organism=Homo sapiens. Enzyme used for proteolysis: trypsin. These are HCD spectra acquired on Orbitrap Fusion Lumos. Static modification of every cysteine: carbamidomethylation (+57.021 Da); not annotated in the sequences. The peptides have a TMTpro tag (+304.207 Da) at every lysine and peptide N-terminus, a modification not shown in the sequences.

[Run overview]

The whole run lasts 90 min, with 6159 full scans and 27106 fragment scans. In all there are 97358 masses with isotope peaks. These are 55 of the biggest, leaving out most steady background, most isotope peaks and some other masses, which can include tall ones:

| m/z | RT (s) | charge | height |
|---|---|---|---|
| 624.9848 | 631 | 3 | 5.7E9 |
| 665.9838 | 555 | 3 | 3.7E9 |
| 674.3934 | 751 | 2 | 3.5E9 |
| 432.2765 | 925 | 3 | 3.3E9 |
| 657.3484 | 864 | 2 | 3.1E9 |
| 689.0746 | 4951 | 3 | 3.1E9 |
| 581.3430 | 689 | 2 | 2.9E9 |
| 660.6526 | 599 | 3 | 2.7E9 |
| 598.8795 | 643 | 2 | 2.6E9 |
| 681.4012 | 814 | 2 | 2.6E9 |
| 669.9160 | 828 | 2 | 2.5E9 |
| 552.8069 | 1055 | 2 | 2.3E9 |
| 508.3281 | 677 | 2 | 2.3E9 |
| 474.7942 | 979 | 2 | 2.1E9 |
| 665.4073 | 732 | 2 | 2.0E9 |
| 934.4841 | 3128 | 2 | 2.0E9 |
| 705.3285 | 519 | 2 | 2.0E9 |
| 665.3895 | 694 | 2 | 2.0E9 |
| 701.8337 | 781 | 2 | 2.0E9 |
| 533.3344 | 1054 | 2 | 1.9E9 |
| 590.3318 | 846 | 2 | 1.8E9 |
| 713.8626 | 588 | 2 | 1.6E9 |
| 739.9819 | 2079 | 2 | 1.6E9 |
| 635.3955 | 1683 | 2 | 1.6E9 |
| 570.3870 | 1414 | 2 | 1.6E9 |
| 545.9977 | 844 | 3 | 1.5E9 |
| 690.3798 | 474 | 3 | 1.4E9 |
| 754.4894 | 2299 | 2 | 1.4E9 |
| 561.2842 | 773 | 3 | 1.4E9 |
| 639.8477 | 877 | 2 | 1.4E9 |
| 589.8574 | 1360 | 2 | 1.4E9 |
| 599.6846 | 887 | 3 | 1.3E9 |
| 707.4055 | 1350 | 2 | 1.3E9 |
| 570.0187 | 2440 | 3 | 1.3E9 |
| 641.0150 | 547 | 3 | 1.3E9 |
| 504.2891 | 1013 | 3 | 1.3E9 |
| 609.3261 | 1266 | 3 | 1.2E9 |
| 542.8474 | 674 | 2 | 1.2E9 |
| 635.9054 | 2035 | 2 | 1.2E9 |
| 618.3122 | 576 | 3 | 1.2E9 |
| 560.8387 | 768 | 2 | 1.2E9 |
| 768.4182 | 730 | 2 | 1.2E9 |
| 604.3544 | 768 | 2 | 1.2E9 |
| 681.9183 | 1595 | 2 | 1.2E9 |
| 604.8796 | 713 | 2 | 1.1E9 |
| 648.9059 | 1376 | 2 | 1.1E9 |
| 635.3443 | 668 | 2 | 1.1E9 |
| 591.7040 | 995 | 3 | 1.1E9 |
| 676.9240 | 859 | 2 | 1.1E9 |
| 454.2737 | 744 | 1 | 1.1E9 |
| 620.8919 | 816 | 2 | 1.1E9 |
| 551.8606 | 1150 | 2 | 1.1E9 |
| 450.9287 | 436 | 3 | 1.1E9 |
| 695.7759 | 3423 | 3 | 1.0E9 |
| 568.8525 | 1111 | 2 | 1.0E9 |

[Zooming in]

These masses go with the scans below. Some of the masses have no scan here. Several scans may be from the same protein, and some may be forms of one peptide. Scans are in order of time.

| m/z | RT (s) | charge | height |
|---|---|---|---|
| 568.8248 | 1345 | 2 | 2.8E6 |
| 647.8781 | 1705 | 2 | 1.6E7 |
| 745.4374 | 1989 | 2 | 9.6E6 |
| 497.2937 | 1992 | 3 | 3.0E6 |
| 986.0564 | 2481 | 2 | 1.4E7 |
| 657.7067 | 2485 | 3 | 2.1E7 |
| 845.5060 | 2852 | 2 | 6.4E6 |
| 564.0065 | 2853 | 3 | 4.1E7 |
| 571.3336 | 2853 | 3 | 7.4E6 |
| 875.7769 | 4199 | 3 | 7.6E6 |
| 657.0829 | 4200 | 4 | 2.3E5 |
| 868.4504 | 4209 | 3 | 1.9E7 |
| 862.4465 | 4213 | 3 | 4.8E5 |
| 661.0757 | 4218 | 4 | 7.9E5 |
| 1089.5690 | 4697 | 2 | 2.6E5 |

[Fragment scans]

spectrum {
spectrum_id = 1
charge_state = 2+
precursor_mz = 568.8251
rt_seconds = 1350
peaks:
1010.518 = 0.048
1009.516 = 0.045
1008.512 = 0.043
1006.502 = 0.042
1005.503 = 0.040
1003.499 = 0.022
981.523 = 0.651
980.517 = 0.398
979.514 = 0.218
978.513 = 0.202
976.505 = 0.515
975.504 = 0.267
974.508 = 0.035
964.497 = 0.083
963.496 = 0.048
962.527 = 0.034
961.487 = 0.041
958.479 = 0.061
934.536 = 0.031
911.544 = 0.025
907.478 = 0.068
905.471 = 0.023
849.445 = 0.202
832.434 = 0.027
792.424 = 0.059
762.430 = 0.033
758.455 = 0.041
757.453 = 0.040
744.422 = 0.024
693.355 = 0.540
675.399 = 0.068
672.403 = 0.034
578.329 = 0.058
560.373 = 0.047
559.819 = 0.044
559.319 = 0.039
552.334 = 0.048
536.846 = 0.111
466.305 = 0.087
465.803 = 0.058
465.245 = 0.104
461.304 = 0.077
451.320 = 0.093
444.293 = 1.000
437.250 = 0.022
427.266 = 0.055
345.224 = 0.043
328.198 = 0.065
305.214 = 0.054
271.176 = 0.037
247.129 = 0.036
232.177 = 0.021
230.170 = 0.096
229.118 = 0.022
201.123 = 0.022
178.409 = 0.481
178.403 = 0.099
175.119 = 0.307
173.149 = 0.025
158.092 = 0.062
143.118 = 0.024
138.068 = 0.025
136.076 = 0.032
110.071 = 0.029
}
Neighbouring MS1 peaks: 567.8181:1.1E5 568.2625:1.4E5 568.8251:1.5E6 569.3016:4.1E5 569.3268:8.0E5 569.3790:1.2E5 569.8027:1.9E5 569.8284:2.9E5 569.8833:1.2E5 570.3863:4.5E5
Sequence: CLDVGLR
How sure: 0.99
Labelled peaks: [(158.092, "y1-NH3"), (175.119, "y1"), (271.176, "y2-NH3"), (305.214, "whole tag"), (328.198, "y3-NH3"), (345.224, "y3"), (427.266, "y4-NH3"), (437.250, "a1"), (444.293, "y4"), (465.245, "b1"), (559.319, "y5"), (559.819, "p-H2O^2"), (578.329, "b2"), (672.403, "y6"), (693.355, "b3"), (792.424, "b4"), (849.445, "b5"), (934.536, "a6"), (962.527, "b6")]

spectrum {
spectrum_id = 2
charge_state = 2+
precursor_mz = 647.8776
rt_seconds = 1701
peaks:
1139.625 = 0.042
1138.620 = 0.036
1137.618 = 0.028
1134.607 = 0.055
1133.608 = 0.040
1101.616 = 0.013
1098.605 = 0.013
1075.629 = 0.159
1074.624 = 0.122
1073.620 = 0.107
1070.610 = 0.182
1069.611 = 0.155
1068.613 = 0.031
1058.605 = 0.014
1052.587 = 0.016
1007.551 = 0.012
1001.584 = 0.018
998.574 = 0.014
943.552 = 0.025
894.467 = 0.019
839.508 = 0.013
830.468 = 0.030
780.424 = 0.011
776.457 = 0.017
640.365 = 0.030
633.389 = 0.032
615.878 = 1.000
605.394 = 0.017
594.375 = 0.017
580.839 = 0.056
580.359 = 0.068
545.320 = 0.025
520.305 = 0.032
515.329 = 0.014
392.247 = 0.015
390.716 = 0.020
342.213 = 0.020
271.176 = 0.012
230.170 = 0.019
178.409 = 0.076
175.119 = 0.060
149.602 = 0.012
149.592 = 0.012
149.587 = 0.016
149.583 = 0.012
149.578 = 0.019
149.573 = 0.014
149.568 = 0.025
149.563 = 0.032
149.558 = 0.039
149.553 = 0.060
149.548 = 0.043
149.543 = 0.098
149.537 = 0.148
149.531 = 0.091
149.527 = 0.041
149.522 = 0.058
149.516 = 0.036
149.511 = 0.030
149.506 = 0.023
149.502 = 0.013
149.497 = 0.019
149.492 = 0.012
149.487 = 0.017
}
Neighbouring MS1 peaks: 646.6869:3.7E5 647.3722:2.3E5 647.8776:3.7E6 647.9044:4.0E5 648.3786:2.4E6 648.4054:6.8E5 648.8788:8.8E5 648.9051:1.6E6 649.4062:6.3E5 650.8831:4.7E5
Sequence: SQLM[+15.9949]NLIR
How sure: 0.90
Labelled peaks: [(175.119, "y1"), (271.176, "y2-NH3"), (392.247, "b1"), (515.329, "y4"), (520.305, "b2"), (605.394, "a3"), (615.878, "p-CH4SO^2"), (633.389, "b3"), (780.424, "b4"), (830.468, "b5-CH4SO"), (839.508, "y7-CH4SO"), (894.467, "b5"), (943.552, "b6-CH4SO"), (1007.551, "b6")]

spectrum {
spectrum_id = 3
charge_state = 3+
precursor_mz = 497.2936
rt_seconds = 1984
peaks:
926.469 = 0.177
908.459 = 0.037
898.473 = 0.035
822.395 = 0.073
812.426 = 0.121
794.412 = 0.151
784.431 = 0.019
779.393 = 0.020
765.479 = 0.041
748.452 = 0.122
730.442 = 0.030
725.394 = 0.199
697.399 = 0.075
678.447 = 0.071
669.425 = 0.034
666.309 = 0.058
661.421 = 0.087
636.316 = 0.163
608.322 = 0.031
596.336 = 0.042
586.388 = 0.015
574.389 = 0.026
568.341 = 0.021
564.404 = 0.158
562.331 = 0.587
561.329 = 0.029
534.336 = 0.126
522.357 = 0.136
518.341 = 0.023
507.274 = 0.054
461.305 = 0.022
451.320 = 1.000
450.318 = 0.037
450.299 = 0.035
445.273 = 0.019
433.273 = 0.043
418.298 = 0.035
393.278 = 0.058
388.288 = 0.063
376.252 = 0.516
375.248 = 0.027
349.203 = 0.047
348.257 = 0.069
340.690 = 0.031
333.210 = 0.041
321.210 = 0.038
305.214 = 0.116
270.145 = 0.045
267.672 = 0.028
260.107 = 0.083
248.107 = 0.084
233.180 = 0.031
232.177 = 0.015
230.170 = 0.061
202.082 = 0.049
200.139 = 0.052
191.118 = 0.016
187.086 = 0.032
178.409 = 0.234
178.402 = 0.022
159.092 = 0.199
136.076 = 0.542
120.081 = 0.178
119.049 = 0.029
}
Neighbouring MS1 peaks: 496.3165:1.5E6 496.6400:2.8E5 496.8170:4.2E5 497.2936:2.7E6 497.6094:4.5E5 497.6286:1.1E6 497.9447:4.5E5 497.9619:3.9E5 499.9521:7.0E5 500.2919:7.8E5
Sequence: AWYSNIK
How sure: 0.99
Labelled peaks: [(136.076, "imm(Y)"), (159.092, "imm(W)"), (202.082, "internal-SN"), (305.214, "whole tag"), (348.257, "a1"), (376.252, "b1"), (451.320, "y1"), (534.336, "a2"), (562.331, "b2"), (564.404, "y2"), (661.421, "y3-NH3"), (678.447, "y3"), (697.399, "a3"), (725.394, "b3"), (748.452, "y4-NH3"), (765.479, "y4"), (784.431, "a4"), (794.412, "b4-H2O"), (812.426, "b4"), (898.473, "a5"), (908.459, "b5-H2O"), (926.469, "b5")]

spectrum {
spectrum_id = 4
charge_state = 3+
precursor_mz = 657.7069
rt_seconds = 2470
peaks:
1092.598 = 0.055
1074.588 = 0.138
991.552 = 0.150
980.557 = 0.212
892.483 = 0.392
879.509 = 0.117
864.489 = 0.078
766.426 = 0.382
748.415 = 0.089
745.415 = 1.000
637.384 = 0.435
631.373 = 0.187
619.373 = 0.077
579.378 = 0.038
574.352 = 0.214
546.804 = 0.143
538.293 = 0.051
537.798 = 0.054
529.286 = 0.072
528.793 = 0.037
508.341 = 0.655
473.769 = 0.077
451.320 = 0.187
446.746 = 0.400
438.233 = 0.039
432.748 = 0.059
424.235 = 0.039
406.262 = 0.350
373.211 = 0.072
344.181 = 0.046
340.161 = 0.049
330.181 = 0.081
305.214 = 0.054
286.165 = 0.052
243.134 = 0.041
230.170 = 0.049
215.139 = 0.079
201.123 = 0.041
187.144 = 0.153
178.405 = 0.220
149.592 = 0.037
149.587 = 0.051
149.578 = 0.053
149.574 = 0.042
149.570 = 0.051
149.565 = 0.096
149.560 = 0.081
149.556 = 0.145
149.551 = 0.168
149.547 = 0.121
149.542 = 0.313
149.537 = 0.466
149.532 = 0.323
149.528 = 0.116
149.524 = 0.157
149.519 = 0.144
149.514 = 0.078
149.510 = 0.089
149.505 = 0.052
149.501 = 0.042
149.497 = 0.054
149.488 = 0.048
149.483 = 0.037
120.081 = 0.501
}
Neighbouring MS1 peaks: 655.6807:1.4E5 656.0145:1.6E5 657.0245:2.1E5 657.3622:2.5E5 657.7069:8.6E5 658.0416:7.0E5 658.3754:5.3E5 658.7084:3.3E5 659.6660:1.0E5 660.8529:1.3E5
Sequence: TPAGNFVTLEEGK
How sure: 0.99
Labelled peaks: [(120.081, "imm(F)"), (187.144, "internal-TL-CO"), (201.123, "internal-VT"), (215.139, "internal-TL"), (243.134, "internal-LE"), (305.214, "whole tag"), (340.161, "internal-PAGN"), (344.181, "internal-TLE"), (406.262, "b1"), (451.320, "y1"), (508.341, "y2"), (574.352, "b3"), (619.373, "y3-H2O"), (631.373, "b4"), (637.384, "y3"), (745.415, "b5"), (748.415, "y4-H2O"), (766.426, "y4"), (864.489, "a6"), (879.509, "y5"), (892.483, "b6"), (980.557, "y6"), (991.552, "b7"), (1074.588, "b8-H2O"), (1092.598, "b8")]

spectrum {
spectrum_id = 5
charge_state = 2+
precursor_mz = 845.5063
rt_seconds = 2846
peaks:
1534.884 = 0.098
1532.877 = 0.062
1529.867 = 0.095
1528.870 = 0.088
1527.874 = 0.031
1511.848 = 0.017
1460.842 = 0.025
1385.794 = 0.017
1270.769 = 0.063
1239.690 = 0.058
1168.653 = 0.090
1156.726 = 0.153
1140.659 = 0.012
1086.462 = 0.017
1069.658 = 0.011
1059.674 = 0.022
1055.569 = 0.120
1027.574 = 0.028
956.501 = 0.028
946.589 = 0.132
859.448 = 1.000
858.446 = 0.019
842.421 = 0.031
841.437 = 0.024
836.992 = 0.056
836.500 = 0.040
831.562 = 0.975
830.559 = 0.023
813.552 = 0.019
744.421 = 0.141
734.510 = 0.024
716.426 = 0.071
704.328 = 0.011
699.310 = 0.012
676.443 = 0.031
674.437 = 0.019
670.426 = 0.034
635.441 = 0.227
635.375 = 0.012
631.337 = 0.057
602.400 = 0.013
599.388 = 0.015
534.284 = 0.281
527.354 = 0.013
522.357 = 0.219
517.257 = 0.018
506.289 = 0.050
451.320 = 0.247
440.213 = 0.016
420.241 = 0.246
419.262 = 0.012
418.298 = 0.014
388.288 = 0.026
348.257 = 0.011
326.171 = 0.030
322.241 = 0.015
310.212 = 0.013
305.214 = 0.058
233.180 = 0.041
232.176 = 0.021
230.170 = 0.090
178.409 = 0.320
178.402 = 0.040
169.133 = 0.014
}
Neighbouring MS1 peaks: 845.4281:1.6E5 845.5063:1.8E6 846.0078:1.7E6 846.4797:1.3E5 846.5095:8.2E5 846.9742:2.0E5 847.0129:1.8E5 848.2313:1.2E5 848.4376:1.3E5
Sequence: DNPLDPVLAK
How sure: 0.99
Labelled peaks: [(305.214, "whole tag"), (310.212, "internal-PVL"), (326.171, "internal-PLD"), (420.241, "b1"), (440.213, "internal-NPLD"), (451.320, "y1"), (506.289, "a2"), (517.257, "b2-NH3"), (522.357, "y2"), (534.284, "b2"), (631.337, "b3"), (635.375, "internal-PLDPVL"), (635.441, "y3"), (716.426, "a4"), (734.510, "y4"), (744.421, "b4"), (831.562, "y5"), (836.500, "p-H2O^2"), (836.992, "p-NH3^2"), (841.437, "b5-H2O"), (842.421, "b5-NH3"), (859.448, "b5"), (946.589, "y6"), (956.501, "b6"), (1027.574, "a7"), (1055.569, "b7"), (1059.674, "y7"), (1140.659, "a8"), (1156.726, "y8"), (1168.653, "b8"), (1239.690, "b9"), (1270.769, "y9")]

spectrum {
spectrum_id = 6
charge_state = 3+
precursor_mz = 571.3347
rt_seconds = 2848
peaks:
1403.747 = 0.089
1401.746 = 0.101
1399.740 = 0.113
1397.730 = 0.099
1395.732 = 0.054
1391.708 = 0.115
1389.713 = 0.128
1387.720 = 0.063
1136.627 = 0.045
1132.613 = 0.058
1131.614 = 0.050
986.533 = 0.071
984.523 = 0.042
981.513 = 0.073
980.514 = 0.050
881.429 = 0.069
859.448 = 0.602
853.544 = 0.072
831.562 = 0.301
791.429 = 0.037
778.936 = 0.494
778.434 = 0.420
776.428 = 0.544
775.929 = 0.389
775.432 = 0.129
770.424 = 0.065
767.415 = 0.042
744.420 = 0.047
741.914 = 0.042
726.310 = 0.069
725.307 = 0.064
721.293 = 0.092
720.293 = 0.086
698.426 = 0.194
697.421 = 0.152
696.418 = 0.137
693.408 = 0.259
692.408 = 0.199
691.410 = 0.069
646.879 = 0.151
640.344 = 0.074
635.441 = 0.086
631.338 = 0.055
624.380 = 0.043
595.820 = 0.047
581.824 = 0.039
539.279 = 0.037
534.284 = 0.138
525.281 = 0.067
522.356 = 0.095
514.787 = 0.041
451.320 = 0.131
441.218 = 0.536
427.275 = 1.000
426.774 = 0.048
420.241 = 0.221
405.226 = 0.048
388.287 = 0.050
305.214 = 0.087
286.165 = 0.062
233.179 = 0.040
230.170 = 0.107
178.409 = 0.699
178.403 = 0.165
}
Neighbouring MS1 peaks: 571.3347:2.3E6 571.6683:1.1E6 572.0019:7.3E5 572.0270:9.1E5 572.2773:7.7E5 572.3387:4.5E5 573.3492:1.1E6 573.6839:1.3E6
Sequence: DNPLDPVLAK and a sodium ion in place of a proton (+21.982 Da), position not fixed by the fragments
How sure: 0.40
Labelled peaks: [(305.214, "whole tag"), (420.241, "b1"), (451.320, "y1"), (522.356, "y2"), (534.284, "b2"), (631.338, "b3"), (635.441, "y3"), (646.879, "y9^2"), (744.420, "b4"), (831.562, "y5"), (881.429, "b5")]

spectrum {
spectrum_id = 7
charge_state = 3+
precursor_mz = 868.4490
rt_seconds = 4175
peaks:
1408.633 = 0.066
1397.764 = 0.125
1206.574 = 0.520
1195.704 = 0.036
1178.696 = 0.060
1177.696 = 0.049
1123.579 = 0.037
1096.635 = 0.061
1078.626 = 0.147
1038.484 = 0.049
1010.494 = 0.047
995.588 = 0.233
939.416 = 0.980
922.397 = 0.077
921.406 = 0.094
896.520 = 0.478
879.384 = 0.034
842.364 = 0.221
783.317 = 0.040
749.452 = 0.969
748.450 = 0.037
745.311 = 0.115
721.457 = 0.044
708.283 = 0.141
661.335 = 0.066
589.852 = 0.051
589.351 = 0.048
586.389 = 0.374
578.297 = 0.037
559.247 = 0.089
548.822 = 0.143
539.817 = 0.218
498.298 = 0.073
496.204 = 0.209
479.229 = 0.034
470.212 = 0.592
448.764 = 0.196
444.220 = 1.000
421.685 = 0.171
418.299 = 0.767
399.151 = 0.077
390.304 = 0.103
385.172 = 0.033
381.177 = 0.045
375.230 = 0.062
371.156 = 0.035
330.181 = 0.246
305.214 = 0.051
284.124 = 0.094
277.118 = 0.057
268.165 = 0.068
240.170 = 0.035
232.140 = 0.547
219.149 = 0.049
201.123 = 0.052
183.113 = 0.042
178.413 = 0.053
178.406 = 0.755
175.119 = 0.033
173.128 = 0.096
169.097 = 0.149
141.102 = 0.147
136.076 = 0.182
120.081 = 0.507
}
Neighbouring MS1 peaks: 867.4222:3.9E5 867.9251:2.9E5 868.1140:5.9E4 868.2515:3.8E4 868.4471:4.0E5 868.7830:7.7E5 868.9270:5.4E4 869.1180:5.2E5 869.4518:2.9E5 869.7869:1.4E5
Sequence: IPAYFVTVSDPAVPPGEDPDGR
How sure: 0.99
Labelled peaks: [(120.081, "imm(F)"), (136.076, "imm(Y)"), (141.102, "internal-PA-CO"), (169.097, "internal-PA"), (173.128, "internal-VT-CO"), (175.119, "y1"), (183.113, "internal-VT-H2O"), (201.123, "internal-VT"), (232.140, "y2"), (268.165, "internal-PAV"), (284.124, "internal-DPA"), (305.214, "whole tag"), (371.156, "internal-SDPA"), (381.177, "internal-PPGE"), (390.304, "a1"), (399.151, "internal-PGED"), (418.299, "b1"), (421.685, "y8^2"), (444.220, "y4"), (470.212, "y9^2"), (479.229, "internal-PAYF"), (496.204, "internal-PPGED"), (559.247, "y5"), (578.297, "internal-PAYFV"), (586.389, "b3"), (721.457, "a4"), (745.311, "y7"), (749.452, "b4"), (842.364, "y8"), (896.520, "b5"), (921.406, "y9-H2O"), (922.397, "y9-NH3"), (939.416, "y9"), (995.588, "b6"), (1038.484, "y10"), (1078.626, "b7-H2O"), (1096.635, "b7"), (1177.696, "b8-H2O"), (1178.696, "b8-H2O M+1"), (1195.704, "b8"), (1206.574, "y12"), (1397.764, "b10"), (1408.633, "y14")]

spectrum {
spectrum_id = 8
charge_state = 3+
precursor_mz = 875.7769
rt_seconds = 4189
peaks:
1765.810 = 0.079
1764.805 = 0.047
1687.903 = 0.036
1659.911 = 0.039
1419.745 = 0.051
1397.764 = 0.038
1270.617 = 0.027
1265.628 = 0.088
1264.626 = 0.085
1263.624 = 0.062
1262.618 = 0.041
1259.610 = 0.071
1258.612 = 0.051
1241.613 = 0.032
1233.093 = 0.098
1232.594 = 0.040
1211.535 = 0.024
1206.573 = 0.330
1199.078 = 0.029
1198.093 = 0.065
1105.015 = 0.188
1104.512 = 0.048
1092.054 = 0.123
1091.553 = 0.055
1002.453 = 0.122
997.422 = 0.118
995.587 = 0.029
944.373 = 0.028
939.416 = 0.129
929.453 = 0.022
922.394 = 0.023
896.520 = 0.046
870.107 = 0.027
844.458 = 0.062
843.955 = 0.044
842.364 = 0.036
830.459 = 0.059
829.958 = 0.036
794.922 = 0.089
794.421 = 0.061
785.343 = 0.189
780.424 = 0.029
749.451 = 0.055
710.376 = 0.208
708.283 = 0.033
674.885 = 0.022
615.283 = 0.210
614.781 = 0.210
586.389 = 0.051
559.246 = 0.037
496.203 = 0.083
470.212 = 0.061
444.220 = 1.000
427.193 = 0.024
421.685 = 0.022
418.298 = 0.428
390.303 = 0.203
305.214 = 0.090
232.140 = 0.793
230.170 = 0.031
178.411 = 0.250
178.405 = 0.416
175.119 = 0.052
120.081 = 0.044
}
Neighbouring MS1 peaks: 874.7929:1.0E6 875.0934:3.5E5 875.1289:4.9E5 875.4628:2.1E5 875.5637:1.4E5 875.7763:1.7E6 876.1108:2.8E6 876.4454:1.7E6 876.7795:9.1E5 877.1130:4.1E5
Against scan 7, this peptide measures about 21.98 Da heavier. Recurring here: that scan's y2, y4, y5, y8, y8^2, y9, y9^2 and y12. Shifted by that mass: scan 7's b10 to 1419.745.
Sequence: IPAYFVTVSDPAVPPGEDPDGR with a sodium ion in place of a proton (+21.982 Da) (unlocalised)
How sure: 0.90
Labelled peaks: [(120.081, "imm(F)"), (175.119, "y1"), (232.140, "y2"), (305.214, "whole tag"), (390.303, "a1"), (418.298, "b1"), (421.685, "y8^2"), (427.193, "y4-NH3"), (444.220, "y4"), (470.212, "y9^2"), (496.203, "internal-PPGED"), (559.246, "y5"), (586.389, "b3"), (749.451, "b4"), (842.364, "y8"), (870.107, "p-NH3^3"), (896.520, "b5"), (922.394, "y9-NH3"), (939.416, "y9"), (995.587, "b6"), (1104.512, "y21^2"), (1206.573, "y12"), (1419.745, "b10")]

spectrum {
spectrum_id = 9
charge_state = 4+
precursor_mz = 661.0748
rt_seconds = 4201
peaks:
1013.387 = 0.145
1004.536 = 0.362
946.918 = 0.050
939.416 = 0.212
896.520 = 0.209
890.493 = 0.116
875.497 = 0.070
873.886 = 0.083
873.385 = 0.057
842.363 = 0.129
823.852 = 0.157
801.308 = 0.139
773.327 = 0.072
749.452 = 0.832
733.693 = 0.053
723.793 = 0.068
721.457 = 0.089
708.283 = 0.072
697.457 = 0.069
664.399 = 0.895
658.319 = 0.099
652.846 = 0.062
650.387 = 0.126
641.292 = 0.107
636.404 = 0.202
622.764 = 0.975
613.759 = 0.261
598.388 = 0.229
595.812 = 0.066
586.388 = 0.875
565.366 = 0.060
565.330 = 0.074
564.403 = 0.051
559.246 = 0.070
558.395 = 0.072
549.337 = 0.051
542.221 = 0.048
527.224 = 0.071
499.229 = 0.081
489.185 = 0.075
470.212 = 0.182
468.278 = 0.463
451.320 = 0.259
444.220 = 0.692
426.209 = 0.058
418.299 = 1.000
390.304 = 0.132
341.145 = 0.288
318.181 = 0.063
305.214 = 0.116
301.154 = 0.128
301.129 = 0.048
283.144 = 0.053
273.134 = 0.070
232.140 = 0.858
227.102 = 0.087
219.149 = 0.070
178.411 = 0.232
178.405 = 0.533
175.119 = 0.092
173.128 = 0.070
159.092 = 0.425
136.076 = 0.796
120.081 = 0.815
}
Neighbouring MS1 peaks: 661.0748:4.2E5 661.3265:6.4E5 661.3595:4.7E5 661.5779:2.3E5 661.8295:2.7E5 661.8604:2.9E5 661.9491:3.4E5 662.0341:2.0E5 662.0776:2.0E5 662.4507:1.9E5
Compared with scan 7, the neutral mass is about 37.94 Da heavier. Recurring here: scan 7's b5, y1, y2, y4, y5, y8, y9 and y9^2.
Sequence: IPAYFVTVSDPAVPPGEDPDGR, carrying a calcium ion in place of two protons (+37.947 Da) at an undetermined site
How sure: 0.90
Labelled peaks: [(120.081, "imm(F)"), (136.076, "imm(Y)"), (175.119, "y1"), (232.140, "y2"), (305.214, "whole tag"), (390.304, "a1"), (418.299, "b1"), (426.209, "y4-H2O"), (444.220, "y4"), (470.212, "y9^2"), (542.221, "y5-NH3"), (558.395, "a3"), (559.246, "y5"), (586.388, "b3"), (721.457, "a4"), (723.793, "y14^2"), (749.452, "b4"), (773.327, "y15^2"), (823.852, "y16^2"), (842.363, "y8"), (873.385, "y17^2"), (873.886, "y17^2 M+1"), (896.520, "b5"), (939.416, "y9"), (946.918, "y18^2")]

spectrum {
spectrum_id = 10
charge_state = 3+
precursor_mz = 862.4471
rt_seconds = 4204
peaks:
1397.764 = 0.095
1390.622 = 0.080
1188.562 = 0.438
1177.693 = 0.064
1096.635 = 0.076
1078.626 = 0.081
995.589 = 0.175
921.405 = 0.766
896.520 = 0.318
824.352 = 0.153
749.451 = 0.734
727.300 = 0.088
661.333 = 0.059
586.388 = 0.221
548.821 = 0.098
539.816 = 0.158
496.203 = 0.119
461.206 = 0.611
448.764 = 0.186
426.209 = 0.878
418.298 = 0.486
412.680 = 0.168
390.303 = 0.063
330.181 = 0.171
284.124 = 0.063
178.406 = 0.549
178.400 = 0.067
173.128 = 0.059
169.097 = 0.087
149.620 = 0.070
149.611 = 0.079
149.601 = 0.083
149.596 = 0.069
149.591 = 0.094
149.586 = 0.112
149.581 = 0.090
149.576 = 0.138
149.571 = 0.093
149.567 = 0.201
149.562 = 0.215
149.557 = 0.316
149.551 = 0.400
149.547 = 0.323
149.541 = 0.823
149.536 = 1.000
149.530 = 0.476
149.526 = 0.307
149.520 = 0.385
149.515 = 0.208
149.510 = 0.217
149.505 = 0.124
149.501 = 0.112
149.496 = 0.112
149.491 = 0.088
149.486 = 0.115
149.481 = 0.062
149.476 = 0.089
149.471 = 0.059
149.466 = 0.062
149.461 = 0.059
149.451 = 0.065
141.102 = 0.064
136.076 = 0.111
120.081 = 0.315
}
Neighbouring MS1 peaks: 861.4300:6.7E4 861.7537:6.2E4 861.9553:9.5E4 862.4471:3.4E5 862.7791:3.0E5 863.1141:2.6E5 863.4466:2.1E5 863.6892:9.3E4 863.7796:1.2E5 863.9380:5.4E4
Relative to scan 7, this peptide measures about 18.01 Da lighter. Recurring here: that scan's b1, b3, b4, b5, b6, b7 and b10. Shifted by that mass, divided by the ion's charge: that scan's y4 to 426.209, y7 to 727.300, y8 to 824.352, y8^2 to 412.680, y9 to 921.405.
Sequence: IPAYFVTVSDPAVPPGEDPD[-18.0106]GR
How sure: 0.85
Labelled peaks: [(120.081, "imm(F)"), (136.076, "imm(Y)"), (141.102, "internal-PA-CO"), (169.097, "internal-PA"), (284.124, "internal-DPA"), (390.303, "a1"), (412.680, "y8^2"), (418.298, "b1"), (426.209, "y4"), (461.206, "y9^2"), (496.203, "internal-PPGED"), (586.388, "b3"), (727.300, "y7"), (749.451, "b4"), (824.352, "y8"), (896.520, "b5"), (921.405, "y9"), (995.589, "b6"), (1078.626, "b7-H2O"), (1096.635, "b7"), (1177.693, "b8-H2O"), (1188.562, "y12"), (1390.622, "y14"), (1397.764, "b10")]

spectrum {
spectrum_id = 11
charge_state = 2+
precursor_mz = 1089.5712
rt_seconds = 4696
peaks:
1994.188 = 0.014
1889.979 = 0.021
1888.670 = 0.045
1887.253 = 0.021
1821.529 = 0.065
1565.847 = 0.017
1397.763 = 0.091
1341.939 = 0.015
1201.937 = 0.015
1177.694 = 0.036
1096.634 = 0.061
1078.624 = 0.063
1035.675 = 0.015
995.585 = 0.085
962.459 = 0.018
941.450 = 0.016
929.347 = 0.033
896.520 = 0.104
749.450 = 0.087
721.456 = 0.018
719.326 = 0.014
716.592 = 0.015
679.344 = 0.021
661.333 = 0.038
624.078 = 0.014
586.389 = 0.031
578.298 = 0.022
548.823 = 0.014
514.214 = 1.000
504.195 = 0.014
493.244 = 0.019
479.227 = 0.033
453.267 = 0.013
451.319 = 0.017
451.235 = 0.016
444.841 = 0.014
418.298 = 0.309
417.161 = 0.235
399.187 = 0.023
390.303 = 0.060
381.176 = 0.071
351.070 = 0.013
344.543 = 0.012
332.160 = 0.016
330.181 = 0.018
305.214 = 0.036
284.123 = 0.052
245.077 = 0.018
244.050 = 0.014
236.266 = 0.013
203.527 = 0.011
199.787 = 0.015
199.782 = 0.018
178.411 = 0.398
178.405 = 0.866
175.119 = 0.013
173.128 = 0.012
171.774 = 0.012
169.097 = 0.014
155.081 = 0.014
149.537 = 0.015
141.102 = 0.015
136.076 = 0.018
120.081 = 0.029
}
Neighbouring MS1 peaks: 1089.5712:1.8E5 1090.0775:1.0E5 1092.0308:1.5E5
Compared with scan 7, the neutral mass is about 425.20 Da lighter. The peaks in common include scan 7's b1, b3, b4, b5, b6, b7 and b10. Moved by the same mass: that scan's y8 to 417.161 (y4 here), y9 to 514.214 (y5 here).
Sequence: IPAYFVTVSDPAVPPGED
How sure: 0.99
Labelled peaks: [(120.081, "imm(F)"), (136.076, "imm(Y)"), (141.102, "internal-PA-CO"), (155.081, "internal-PG"), (169.097, "internal-PA"), (245.077, "y2-H2O"), (284.123, "internal-DPA"), (305.214, "whole tag"), (332.160, "internal-PAY"), (381.176, "internal-PPGE"), (390.303, "a1"), (399.187, "internal-VSDP"), (417.161, "y4"), (418.298, "b1"), (479.227, "internal-PAYF"), (514.214, "y5"), (578.298, "internal-PAYFV"), (586.389, "b3"), (679.344, "internal-PAYFVT"), (721.456, "a4"), (749.450, "b4"), (896.520, "b5"), (995.585, "b6"), (1078.624, "b7-H2O"), (1096.634, "b7"), (1177.694, "b8-H2O"), (1397.763, "b10"), (1565.847, "b12")]

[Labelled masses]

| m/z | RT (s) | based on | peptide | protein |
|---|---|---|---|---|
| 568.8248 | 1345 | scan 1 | CLDVGLR | VARS1 |
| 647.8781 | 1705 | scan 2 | SQLM[+15.9949]NLIR | IER3IP1 |
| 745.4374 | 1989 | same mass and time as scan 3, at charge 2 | AWYSNIK | TBC1D5 |
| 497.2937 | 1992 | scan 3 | AWYSNIK | TBC1D5 |
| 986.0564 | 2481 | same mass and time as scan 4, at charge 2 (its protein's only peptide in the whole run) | TPAGNFVTLEEGK | NAMPT (rests on one peptide) |
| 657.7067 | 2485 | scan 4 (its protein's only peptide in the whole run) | TPAGNFVTLEEGK | NAMPT (rests on one peptide) |
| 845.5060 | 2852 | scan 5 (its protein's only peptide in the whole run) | DNPLDPVLAK | LRRC59 (rests on one peptide) |
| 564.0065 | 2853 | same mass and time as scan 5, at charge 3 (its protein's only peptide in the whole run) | DNPLDPVLAK | LRRC59 (rests on one peptide) |
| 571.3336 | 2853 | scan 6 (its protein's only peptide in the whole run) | DNPLDPVLAK and a sodium ion in place of a proton (+21.982 Da), position not fixed by the fragments (only a guess) | LRRC59, if the peptide is right (rests on one peptide) |
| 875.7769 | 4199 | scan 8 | IPAYFVTVSDPAVPPGEDPDGR with a sodium ion in place of a proton (+21.982 Da) (unlocalised) | VARS1 |
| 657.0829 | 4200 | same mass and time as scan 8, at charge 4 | IPAYFVTVSDPAVPPGEDPDGR plus a sodium ion in place of a proton (+21.982 Da), site not determined | VARS1 |
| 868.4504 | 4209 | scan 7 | IPAYFVTVSDPAVPPGEDPDGR | VARS1 |
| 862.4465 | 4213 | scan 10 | IPAYFVTVSDPAVPPGEDPD[-18.0106]GR | VARS1 |
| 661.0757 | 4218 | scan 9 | IPAYFVTVSDPAVPPGEDPDGR, carrying a calcium ion in place of two protons (+37.947 Da) at an undetermined site | VARS1 |
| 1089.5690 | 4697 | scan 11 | IPAYFVTVSDPAVPPGED | VARS1 |

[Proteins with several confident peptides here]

- Scans 1, 7, 8, 9, 10 and 11: 3 peptides of Valine--tRNA ligase (VARS1, P26640). These scans cover residues 731-752 and 1052-1058 of its 1264 residues.